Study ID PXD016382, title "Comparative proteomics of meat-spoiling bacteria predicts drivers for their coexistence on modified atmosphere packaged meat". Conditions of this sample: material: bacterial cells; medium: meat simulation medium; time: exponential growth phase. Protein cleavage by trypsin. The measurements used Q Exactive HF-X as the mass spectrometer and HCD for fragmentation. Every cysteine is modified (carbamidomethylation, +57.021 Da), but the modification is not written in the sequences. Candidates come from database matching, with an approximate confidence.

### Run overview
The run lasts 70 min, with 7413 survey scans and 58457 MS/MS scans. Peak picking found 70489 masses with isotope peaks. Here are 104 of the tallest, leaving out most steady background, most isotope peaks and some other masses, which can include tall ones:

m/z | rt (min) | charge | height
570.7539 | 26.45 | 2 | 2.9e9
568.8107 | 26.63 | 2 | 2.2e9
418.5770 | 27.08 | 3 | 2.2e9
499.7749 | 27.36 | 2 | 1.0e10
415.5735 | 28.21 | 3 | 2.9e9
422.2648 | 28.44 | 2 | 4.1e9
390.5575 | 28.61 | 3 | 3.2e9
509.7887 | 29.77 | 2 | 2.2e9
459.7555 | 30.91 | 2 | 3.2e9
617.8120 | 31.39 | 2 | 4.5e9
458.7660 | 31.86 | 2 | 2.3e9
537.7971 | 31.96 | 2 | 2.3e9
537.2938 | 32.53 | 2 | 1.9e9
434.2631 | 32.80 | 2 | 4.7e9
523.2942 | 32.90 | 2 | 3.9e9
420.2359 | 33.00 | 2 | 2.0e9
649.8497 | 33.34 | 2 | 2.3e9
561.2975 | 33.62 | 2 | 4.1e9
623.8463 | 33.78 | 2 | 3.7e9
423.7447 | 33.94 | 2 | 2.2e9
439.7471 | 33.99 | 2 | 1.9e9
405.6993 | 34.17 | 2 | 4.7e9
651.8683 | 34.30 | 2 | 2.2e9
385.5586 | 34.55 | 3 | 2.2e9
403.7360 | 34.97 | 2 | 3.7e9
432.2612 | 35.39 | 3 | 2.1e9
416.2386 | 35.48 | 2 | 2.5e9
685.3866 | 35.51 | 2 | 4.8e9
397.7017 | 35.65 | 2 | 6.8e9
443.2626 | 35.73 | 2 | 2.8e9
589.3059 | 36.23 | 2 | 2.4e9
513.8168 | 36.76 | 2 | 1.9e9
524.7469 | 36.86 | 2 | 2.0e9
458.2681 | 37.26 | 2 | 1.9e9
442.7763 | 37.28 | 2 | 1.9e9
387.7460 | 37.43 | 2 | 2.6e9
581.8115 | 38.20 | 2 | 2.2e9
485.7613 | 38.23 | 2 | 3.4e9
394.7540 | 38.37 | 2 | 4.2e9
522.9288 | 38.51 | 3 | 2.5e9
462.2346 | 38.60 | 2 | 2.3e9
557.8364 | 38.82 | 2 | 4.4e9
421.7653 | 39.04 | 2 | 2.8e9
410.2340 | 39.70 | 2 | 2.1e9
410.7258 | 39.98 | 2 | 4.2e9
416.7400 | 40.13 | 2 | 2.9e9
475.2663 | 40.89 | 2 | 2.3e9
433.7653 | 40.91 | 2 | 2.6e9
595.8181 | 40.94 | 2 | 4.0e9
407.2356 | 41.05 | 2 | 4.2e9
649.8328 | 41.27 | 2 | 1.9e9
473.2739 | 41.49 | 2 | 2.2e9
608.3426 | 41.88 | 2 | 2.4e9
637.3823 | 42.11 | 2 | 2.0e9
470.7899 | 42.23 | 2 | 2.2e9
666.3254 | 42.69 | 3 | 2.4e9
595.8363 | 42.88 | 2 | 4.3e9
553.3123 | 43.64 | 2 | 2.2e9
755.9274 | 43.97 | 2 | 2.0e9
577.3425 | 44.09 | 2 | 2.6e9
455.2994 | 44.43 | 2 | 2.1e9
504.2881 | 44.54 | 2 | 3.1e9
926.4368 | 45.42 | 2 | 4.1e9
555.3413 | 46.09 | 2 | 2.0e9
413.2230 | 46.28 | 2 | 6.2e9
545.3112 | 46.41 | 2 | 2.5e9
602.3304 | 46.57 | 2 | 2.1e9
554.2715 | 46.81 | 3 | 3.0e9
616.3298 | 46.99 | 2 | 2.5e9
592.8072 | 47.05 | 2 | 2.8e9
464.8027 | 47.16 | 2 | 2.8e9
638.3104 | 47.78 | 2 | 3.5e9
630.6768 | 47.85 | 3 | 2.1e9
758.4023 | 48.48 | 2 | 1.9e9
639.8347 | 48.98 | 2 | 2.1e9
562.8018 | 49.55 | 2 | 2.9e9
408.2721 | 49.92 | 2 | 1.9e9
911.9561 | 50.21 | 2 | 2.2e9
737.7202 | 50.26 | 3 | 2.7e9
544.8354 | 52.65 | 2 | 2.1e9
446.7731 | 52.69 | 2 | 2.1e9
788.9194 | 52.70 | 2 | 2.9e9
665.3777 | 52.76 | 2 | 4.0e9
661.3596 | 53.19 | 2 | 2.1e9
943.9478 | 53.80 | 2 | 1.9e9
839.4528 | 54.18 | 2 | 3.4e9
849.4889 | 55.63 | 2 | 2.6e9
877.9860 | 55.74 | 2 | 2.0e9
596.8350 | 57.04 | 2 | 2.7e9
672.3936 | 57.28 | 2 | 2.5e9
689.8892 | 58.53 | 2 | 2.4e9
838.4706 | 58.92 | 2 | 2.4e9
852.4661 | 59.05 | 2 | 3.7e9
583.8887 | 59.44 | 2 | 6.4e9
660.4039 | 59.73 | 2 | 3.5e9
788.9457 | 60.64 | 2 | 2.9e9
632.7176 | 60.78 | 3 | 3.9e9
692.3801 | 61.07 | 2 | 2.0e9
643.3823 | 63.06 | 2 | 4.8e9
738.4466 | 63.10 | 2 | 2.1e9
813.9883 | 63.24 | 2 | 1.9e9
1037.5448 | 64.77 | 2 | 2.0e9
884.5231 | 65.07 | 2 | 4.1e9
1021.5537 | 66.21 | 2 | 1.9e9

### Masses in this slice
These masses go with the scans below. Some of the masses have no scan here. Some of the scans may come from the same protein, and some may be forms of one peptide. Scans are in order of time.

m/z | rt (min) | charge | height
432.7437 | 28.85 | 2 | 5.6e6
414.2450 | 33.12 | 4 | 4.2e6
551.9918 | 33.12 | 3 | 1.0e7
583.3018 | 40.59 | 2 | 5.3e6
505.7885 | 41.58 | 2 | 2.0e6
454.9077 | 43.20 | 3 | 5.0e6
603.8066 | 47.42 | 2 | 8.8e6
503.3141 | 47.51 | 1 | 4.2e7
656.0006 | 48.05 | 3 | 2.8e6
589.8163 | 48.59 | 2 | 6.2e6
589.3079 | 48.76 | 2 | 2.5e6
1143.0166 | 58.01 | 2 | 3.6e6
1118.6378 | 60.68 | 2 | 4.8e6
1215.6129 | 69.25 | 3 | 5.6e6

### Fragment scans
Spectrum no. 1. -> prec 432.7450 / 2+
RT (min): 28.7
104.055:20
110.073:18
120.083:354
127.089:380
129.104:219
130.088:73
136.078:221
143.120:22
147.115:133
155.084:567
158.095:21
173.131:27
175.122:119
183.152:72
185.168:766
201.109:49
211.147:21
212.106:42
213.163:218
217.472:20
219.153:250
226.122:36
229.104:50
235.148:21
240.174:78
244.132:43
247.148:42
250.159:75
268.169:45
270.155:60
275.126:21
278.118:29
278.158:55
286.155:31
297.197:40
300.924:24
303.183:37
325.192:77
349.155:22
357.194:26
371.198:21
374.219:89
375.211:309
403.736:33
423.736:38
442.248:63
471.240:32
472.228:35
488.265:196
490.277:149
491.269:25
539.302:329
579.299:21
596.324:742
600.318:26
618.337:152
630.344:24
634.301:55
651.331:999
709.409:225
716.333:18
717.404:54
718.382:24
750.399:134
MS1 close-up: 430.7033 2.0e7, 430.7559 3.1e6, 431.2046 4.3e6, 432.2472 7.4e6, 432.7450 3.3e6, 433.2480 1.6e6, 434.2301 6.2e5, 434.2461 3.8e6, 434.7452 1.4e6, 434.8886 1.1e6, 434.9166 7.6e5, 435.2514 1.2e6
Peptide candidates:
  FVKDPMK 99%
Identified fragments:
  104.055 Imm-M
  120.083 Imm-F
  129.104 y(1)-H2O
  130.088 y(1)-NH3
  147.115 y(1)
  219.153 a(2)
  247.148 b(2)
  278.158 y(2)
  375.211 y(3)
  423.736 prec-H2O++
  472.228 y(4)-H2O
  490.277 b(4)
  618.337 y(5)
  717.404 y(6)

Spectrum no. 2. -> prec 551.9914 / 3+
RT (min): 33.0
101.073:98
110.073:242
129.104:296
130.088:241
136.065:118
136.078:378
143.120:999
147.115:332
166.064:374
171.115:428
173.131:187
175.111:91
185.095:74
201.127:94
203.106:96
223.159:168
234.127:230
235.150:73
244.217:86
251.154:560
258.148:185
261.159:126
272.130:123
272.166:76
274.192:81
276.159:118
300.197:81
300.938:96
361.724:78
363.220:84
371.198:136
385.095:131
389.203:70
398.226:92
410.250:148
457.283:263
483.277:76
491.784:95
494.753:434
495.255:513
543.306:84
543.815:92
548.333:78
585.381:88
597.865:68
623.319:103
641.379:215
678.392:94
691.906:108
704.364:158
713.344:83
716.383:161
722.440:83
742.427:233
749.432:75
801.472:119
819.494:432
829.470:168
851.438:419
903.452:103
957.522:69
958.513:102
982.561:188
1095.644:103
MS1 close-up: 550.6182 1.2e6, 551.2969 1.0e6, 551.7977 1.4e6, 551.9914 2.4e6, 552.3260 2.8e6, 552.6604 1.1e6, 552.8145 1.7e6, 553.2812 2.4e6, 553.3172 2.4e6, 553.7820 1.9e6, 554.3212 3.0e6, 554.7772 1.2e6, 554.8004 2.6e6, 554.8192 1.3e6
Peptide candidates:
  AVTTSVIYPHKPVNK 99%
Identified fragments:
  110.073 Imm-H
  129.104 y(1)-H2O
  130.088 y(1)-NH3
  136.078 Imm-Y
  143.120 a(2)
  147.115 y(1)
  171.115 b(2)
  173.131 internal-VT-CO
  175.111 internal-TT-CO
  185.095 internal-TT-H2O
  201.127 internal-VT
  203.106 internal-TT
  261.159 y(2)
  272.166 b(3)
  300.197 internal-SVI
  361.724 y(6)++
  363.220 internal-PHK
  410.250 y(7)++
  457.283 y(4)
  491.784 y(8)++
  585.381 y(5)
  597.865 y(10)++
  641.379 y(11)++
  691.906 y(12)++
  722.440 y(6)
  742.427 y(13)++
  819.494 y(7)
  982.561 y(8)
  1095.644 y(9)

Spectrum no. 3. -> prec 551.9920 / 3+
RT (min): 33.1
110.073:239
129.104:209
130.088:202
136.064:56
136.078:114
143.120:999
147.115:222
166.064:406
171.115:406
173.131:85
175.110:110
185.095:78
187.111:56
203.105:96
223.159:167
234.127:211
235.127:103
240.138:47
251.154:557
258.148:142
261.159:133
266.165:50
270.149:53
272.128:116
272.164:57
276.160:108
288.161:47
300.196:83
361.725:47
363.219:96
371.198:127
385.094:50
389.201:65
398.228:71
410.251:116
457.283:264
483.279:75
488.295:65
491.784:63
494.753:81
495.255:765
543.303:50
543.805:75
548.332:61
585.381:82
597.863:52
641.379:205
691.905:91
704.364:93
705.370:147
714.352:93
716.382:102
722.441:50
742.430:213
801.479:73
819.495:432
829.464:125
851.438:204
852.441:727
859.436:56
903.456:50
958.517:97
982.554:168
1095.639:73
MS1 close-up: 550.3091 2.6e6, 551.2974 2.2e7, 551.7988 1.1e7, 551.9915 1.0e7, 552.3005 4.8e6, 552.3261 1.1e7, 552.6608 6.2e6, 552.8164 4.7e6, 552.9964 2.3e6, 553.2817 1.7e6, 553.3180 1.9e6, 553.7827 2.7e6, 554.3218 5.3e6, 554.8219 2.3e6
Same precursor as scan 2 and at about the same time. Shared peaks include that scan's y(7)++, y(8), y(8)++, y(9), y(10)++, y(11)++, y(12)++ and y(13)++.
Peptide candidates:
  AVTTSVIYPHKPVNK 99%
Identified fragments:
  110.073 Imm-H
  129.104 y(1)-H2O
  130.088 y(1)-NH3
  136.078 Imm-Y
  143.120 a(2)
  147.115 y(1)
  171.115 b(2)
  175.110 internal-TT-CO
  185.095 internal-TT-H2O
  187.111 internal-SV
  203.105 internal-TT
  261.159 y(2)
  266.165 internal-HK
  270.149 internal-TSV-H2O
  272.164 b(3)
  288.161 internal-TSV
  300.196 internal-SVI
  361.725 y(6)++
  363.219 internal-PHK
  410.251 y(7)++
  457.283 y(4)
  491.784 y(8)++
  548.332 y(9)++
  585.381 y(5)
  597.863 y(10)++
  641.379 y(11)++
  691.905 y(12)++
  722.441 y(6)
  742.430 y(13)++
  819.495 y(7)
  982.554 y(8)
  1095.639 y(9)

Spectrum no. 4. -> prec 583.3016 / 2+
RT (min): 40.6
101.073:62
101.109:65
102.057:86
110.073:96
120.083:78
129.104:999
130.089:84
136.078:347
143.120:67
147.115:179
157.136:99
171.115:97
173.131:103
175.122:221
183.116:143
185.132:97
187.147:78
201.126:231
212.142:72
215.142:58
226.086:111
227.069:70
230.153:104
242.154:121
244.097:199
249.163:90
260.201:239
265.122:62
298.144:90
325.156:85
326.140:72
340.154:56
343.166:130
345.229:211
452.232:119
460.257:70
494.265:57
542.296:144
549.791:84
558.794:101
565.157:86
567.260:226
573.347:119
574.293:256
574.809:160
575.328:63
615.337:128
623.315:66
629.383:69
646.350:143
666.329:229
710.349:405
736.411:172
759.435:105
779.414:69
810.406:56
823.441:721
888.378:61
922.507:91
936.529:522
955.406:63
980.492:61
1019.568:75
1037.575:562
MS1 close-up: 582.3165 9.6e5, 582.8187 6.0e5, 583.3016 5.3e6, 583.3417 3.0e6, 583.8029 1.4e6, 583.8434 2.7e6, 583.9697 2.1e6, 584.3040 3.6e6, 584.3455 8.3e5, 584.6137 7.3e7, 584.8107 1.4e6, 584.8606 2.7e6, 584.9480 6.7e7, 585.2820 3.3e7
Peptide candidates:
  QDVLSM(ox)TDLK 99%
Identified fragments:
  101.073 a(1)
  101.109 Imm-K
  129.104 y(1)-H2O
  130.089 y(1)-NH3
  147.115 y(1)
  226.086 b(2)-H2O
  227.069 b(2)-NH3
  244.097 b(2)
  260.201 y(2)
  325.156 b(3)-H2O
  326.140 b(3)-NH3
  343.166 b(3)
  574.293 prec-H2O++
  623.315 y(5)
  646.350 y(6)-CH4SO
  710.349 y(6)
  759.435 y(7)-CH4SO
  823.441 y(7)
  922.507 y(8)
Likely co-fragmented peptide: KTISYLDAVR/2 at m/z 583.34, with y(1) 175.122, b(2) 230.153, y(3) 345.229, y(4) 460.257, y(5) 573.347, y(6) 736.411, y(8) 936.529, y(9) 1037.575

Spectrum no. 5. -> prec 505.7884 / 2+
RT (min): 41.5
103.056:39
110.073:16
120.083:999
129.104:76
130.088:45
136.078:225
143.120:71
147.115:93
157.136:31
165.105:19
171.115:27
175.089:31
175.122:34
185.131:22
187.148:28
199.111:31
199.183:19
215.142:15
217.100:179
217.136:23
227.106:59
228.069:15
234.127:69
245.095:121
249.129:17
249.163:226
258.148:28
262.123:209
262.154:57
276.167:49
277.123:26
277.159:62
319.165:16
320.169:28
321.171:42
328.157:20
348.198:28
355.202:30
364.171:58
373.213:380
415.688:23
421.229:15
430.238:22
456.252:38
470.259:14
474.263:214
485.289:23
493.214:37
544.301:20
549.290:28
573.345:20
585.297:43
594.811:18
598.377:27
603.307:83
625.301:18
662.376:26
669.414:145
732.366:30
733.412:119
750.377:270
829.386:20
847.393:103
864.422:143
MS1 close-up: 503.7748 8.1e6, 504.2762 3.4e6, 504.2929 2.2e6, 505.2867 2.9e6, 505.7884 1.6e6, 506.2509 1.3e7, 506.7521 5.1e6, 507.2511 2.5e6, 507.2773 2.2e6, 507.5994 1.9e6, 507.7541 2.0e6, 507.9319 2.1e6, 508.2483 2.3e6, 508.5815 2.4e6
Peptide candidates:
  YIALQVM(ox)R picked at isotope +1 70%
Identified fragments:
  136.078 Imm-Y
  175.122 y(1)
  249.163 a(2)
  277.159 b(2)
  348.198 b(3)
  421.229 y(3)
  485.289 y(4)-CH4SO
  549.290 y(4)
  598.377 y(5)-CH4SO
  662.376 y(5)
  669.414 y(6)-CH4SO
  733.412 y(6)

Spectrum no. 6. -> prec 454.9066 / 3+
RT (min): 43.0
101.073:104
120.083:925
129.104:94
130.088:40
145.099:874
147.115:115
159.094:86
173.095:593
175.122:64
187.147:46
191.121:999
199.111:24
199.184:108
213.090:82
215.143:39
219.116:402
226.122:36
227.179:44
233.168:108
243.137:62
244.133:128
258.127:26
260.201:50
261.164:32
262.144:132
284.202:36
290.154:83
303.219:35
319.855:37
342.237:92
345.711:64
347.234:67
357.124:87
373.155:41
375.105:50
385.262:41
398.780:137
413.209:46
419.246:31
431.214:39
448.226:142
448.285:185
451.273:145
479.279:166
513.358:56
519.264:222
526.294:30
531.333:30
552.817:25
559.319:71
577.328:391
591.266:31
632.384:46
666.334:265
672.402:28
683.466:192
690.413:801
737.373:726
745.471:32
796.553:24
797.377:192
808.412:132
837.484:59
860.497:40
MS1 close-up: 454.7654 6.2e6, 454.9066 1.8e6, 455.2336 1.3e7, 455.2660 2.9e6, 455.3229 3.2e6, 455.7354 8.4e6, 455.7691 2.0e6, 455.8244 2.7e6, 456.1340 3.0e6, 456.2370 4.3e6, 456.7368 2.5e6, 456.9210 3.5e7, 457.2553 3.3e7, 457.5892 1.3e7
Peptide candidates:
  EEFPDLTVEKR 90%
Identified fragments:
  120.083 Imm-F
  175.122 y(1)
  303.219 y(2)
  319.855 y(8)+++
  479.279 y(8)++
  531.333 y(4)
  552.817 y(9)++
  632.384 y(5)
  745.471 y(6)
  860.497 y(7)
Likely co-fragmented peptide: TAAFAWDK/2 at m/z 455.23, with y(1) 147.115, b(2) 173.095, b(3) 244.133, y(2) 262.144, y(3) 448.226, y(4) 519.264, y(5) 666.334, y(6) 737.373, y(7) 808.412

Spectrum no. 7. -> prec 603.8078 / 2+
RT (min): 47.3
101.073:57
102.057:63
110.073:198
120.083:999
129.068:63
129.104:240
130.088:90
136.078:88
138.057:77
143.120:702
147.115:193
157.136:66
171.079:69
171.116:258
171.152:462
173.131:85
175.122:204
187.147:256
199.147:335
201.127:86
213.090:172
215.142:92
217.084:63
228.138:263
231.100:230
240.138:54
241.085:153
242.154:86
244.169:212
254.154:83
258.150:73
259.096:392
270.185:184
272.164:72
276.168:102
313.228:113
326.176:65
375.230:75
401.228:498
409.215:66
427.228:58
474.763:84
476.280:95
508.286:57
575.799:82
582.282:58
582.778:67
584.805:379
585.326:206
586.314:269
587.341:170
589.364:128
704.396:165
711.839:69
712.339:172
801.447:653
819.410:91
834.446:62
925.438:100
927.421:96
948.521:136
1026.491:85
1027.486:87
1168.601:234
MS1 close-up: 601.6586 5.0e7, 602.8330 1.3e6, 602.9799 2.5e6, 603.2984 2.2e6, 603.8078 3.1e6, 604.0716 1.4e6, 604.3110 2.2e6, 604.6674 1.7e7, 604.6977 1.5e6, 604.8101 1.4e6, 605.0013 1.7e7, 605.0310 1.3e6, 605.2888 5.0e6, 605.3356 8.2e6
Against scan 6, the neutral mass is about 156.10 Da lighter. Moved by the same mass, divided by the ion's charge: that scan's y(4) to 375.230 (y(3) here), y(5) to 476.280 (y(4) here), y(6) to 589.364 (y(5) here), y(7) to 704.396 (y(6) here), y(8)++ to 401.228 (y(7)++ here).
Peptide candidates:
  EEFPDLTVEK 99%
Identified fragments:
  102.057 a(1)
  120.083 Imm-F
  129.104 y(1)-H2O
  130.088 y(1)-NH3
  147.115 y(1)
  231.100 a(2)
  241.085 b(2)-H2O
  258.150 y(2)-H2O
  259.096 b(2)
  326.176 internal-PDL
  375.230 y(3)
  401.228 y(7)++
  427.228 internal-PDLT
  474.763 y(8)++
  476.280 y(4)
  589.364 y(5)
  704.396 y(6)
  801.447 y(7)
  948.521 y(8)

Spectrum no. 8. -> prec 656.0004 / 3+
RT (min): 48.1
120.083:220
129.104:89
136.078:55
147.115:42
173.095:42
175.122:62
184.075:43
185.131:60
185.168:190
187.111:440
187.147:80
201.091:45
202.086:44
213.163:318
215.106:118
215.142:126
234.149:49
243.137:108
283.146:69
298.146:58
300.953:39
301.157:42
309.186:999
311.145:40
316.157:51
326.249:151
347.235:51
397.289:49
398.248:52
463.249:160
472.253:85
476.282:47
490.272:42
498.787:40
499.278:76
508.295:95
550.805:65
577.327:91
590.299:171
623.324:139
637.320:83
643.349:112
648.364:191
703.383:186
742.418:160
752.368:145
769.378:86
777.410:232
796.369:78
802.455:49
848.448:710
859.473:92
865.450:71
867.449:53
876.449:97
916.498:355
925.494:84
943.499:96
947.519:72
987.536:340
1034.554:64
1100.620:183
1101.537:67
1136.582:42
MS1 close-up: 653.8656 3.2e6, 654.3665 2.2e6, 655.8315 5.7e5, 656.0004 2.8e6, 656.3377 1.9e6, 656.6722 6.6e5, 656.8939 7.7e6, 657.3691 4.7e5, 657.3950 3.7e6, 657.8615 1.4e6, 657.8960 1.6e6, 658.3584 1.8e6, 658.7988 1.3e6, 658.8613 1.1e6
Peptide candidates:
  DVTIYTHDGVIEN(deam)GYIR 99%
Identified fragments:
  136.078 Imm-Y
  175.122 y(1)
  187.111 a(2)
  215.106 b(2)
  298.146 b(3)-H2O
  316.157 b(3)
  508.295 y(4)
  623.324 y(5)
  637.320 y(11)++
  752.368 y(6)
  769.378 y(13)++
  865.450 y(7)
  867.449 y(15)-H2O++
  876.449 y(15)++
  1101.537 b(10)
  1136.582 y(10)

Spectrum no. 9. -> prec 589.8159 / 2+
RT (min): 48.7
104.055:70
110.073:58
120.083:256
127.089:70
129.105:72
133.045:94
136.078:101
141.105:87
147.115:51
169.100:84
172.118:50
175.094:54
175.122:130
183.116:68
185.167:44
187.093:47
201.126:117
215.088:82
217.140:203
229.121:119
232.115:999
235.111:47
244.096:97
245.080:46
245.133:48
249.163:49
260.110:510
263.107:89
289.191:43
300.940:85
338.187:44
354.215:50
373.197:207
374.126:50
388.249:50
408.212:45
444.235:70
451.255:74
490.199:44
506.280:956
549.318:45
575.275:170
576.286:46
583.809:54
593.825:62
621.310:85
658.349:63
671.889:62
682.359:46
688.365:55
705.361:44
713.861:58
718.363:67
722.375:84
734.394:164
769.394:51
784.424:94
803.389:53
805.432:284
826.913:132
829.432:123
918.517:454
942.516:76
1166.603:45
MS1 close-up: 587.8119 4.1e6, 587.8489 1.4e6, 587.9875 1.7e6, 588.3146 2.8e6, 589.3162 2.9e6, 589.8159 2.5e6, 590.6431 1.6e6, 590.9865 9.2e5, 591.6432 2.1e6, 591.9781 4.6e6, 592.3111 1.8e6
Peptide candidates:
  CVLALDPAYR picked at isotope +1 99%
Identified fragments:
  133.045 a(1)
  136.078 Imm-Y
  141.105 internal-PA-CO
  169.100 internal-PA
  175.122 y(1)
  201.126 internal-LD-CO
  229.121 internal-LD
  232.115 a(2)
  235.111 internal-AY
  260.110 b(2)
  338.187 y(2)
  373.197 b(3)
  444.235 b(4)
  506.280 y(4)
  621.310 y(5)
  734.394 y(6)
  805.432 y(7)
  918.517 y(8)

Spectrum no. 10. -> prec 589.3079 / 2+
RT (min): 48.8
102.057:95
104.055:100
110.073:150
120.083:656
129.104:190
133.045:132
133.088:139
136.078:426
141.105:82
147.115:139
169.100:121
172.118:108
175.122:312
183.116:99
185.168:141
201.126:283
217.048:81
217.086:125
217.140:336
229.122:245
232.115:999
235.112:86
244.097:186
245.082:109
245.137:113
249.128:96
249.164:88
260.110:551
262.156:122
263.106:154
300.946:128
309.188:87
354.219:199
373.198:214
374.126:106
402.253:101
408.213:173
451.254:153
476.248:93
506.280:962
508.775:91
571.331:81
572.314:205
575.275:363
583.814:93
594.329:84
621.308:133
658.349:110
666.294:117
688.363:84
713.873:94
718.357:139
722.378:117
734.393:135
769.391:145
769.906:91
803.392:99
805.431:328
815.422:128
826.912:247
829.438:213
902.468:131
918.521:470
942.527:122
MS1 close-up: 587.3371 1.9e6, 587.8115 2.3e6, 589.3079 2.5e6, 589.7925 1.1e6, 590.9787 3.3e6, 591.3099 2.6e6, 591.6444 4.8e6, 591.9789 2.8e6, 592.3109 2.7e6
Peptide candidates:
  CVLALDPAYR 90%
Identified fragments:
  133.045 a(1)
  136.078 Imm-Y
  175.122 y(1)
  232.115 a(2)
  260.110 b(2)
  373.198 b(3)
  451.254 y(8)-NH3++
  506.280 y(4)
  621.308 y(5)
  734.393 y(6)
  805.431 y(7)
  918.521 y(8)

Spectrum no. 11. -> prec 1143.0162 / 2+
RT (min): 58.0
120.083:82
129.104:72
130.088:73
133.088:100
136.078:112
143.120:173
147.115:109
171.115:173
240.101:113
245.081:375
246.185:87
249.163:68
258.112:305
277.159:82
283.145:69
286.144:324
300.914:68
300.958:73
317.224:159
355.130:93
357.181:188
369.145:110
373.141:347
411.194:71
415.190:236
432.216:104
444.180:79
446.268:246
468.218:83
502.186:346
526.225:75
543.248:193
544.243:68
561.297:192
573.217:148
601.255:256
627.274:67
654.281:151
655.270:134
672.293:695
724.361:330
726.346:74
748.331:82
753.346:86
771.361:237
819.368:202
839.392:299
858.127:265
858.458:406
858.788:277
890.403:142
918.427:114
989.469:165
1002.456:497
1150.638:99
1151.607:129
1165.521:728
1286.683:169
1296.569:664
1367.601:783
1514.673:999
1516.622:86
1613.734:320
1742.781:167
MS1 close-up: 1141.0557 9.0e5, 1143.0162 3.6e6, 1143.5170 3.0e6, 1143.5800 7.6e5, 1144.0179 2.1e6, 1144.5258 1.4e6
Peptide candidates:
  AVDEQEVFAMYYDYDEAVK 99%
Identified fragments:
  120.083 Imm-F
  129.104 y(1)-H2O
  130.088 y(1)-NH3
  136.078 Imm-Y
  143.120 a(2)
  147.115 y(1)
  171.115 b(2)
  240.101 internal-EQ-H2O
  245.081 internal-DE
  246.185 y(2)
  258.112 internal-EQ
  286.144 b(3)
  317.224 y(3)
  355.130 internal-DEQ-H2O
  357.181 internal-QEV
  373.141 internal-DEQ
  415.190 b(4)
  446.268 y(4)
  502.186 internal-DEQE
  526.225 b(5)-NH3
  543.248 b(5)
  561.297 y(5)
  654.281 b(6)-H2O
  655.270 b(6)-NH3
  672.293 b(6)
  724.361 y(6)
  753.346 b(7)-H2O
  771.361 b(7)
  839.392 y(7)
  918.427 b(8)
  989.469 b(9)
  1002.456 y(8)
  1165.521 y(9)
  1296.569 y(10)
  1367.601 y(11)
  1514.673 y(12)
  1613.734 y(13)
  1742.781 y(14)

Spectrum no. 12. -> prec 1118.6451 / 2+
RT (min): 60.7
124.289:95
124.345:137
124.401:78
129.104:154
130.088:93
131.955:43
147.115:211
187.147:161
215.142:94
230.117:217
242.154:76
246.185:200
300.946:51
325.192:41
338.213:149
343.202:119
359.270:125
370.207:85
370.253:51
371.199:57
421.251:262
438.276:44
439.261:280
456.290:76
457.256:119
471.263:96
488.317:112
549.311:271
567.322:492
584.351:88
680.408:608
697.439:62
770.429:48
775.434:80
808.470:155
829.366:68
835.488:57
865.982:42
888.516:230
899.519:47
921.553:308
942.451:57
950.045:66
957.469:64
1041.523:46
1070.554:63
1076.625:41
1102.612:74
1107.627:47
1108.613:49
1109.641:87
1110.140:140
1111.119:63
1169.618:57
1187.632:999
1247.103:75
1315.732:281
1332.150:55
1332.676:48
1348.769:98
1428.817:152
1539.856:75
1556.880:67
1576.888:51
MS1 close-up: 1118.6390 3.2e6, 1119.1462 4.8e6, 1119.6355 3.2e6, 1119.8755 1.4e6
Peptide candidates:
  (pyro)-QILTQLQLKPSDLGTEELVK 99%
Identified fragments:
  129.104 y(1)-H2O
  130.088 y(1)-NH3
  147.115 y(1)
  187.147 internal-LT-CO
  215.142 internal-LT
  230.117 internal-TQ
  242.154 internal-QL
  246.185 y(2)
  325.192 internal-LTQ-H2O
  338.213 b(3)
  343.202 internal-LTQ
  359.270 y(3)
  370.253 internal-QLK
  421.251 b(4)-H2O
  439.261 b(4)
  456.290 internal-ILTQ
  471.263 internal-TQLQ
  488.317 y(4)
  549.311 b(5)-H2O
  567.322 b(5)
  680.408 b(6)
  770.429 y(14)-NH3++
  775.434 y(7)
  808.470 b(7)
  835.488 y(15)++
  865.982 b(16)-H2O++
  888.516 y(8)
  899.519 y(16)++
  921.553 b(8)
  950.045 y(17)++
  1109.641 prec-H2O++
  1110.140 prec-NH3++
  1169.618 y(11)-H2O
  1187.632 y(11)
  1315.732 y(12)
  1348.769 b(12)
  1428.817 y(13)
  1539.856 y(14)-NH3
  1556.880 y(14)

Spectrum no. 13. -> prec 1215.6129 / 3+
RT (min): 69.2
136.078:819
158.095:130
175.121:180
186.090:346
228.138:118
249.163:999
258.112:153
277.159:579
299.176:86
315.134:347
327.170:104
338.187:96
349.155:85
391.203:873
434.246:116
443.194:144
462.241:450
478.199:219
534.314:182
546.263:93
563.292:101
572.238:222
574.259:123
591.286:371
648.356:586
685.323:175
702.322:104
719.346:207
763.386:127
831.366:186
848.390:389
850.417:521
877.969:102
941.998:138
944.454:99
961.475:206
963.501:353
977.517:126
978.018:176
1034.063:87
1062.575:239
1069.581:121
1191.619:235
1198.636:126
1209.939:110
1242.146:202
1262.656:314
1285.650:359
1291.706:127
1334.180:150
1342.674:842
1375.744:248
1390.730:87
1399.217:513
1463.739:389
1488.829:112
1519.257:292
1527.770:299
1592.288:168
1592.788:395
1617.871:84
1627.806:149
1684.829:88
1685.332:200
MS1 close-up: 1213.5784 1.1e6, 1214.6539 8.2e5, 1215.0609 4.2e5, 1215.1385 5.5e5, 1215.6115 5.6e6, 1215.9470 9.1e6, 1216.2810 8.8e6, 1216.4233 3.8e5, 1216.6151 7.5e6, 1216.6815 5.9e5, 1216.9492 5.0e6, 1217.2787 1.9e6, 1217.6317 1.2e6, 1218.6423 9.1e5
Peptide candidates:
  YINAEQEINSSEEALAGAHEILAEVISDNPVYR 99%
Identified fragments:
  136.078 Imm-Y
  158.095 y(1)-NH3
  175.121 y(1)
  186.090 internal-NA
  228.138 internal-IN
  249.163 a(2)
  258.112 internal-EQ
  277.159 b(2)
  299.176 internal-INA
  315.134 internal-NAE
  338.187 y(2)
  391.203 b(3)
  434.246 a(4)
  443.194 internal-NAEQ
  462.241 b(4)
  534.314 y(4)
  563.292 a(5)
  574.259 b(5)-NH3
  591.286 b(5)
  648.356 y(5)
  702.322 b(6)-NH3
  719.346 b(6)
  763.386 y(6)
  831.366 b(7)-NH3
  848.390 b(7)
  850.417 y(7)
  877.969 y(15)++
  941.998 y(17)++
  944.454 b(8)-NH3
  961.475 b(8)
  963.501 y(8)
  977.517 y(18)++
  978.018 y(18)++ M+1
  1034.063 y(19)++
  1062.575 y(9)
  1069.581 y(20)++
  1191.619 y(10)
  1198.636 y(22)++
  1209.939 prec-NH3+++
  1242.146 y(23)++
  1262.656 y(11)
  1285.650 y(24)++
  1334.180 y(25)-NH3++
  1342.674 y(25)++
  1375.744 y(12)
  1399.217 y(26)++
  1463.739 y(27)++
  1488.829 y(13)
  1519.257 y(28)-NH3++
  1527.770 y(28)++
  1592.288 y(29)++
  1592.788 y(29)++ M+1
  1617.871 y(14)
  1627.806 y(30)++
  1684.829 y(31)++
  1685.332 y(31)++ M+1

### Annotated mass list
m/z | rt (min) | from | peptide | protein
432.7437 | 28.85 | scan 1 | FVKDPMK | tex
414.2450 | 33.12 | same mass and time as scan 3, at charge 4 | AVTTSVIYPHKPVNK | tex
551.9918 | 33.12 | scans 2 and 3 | AVTTSVIYPHKPVNK | tex
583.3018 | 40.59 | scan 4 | QDVLSM(ox)TDLK | tex
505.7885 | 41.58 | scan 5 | YIALQVM(ox)R picked at isotope +1 (uncertain) | tex, if the peptide is right
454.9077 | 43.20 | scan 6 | EEFPDLTVEKR | tex
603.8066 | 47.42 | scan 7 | EEFPDLTVEK | tex
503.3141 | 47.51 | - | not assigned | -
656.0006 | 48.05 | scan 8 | DVTIYTHDGVIEN(deam)GYIR | nagA
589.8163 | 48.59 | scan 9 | CVLALDPAYR picked at isotope +1 | tex
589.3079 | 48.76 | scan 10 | CVLALDPAYR | tex
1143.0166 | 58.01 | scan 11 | AVDEQEVFAMYYDYDEAVK | tex
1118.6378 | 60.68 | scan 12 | (pyro)-QILTQLQLKPSDLGTEELVK | tex
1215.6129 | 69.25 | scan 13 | YINAEQEINSSEEALAGAHEILAEVISDNPVYR | tex

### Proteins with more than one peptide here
- Scans 1, 2, 3, 4, 6, 7, 9, 10, 11, 12 and 13: 9 peptides of RNA helicase transcriptional accessory protein (tex, A0A1D2LP95). These scans cover residues 145-177, 198-216, 319-328, 342-356, 423-433, 570-589, 635-644 and 682-688 of its 721 residues. Scan 5 may belong here too.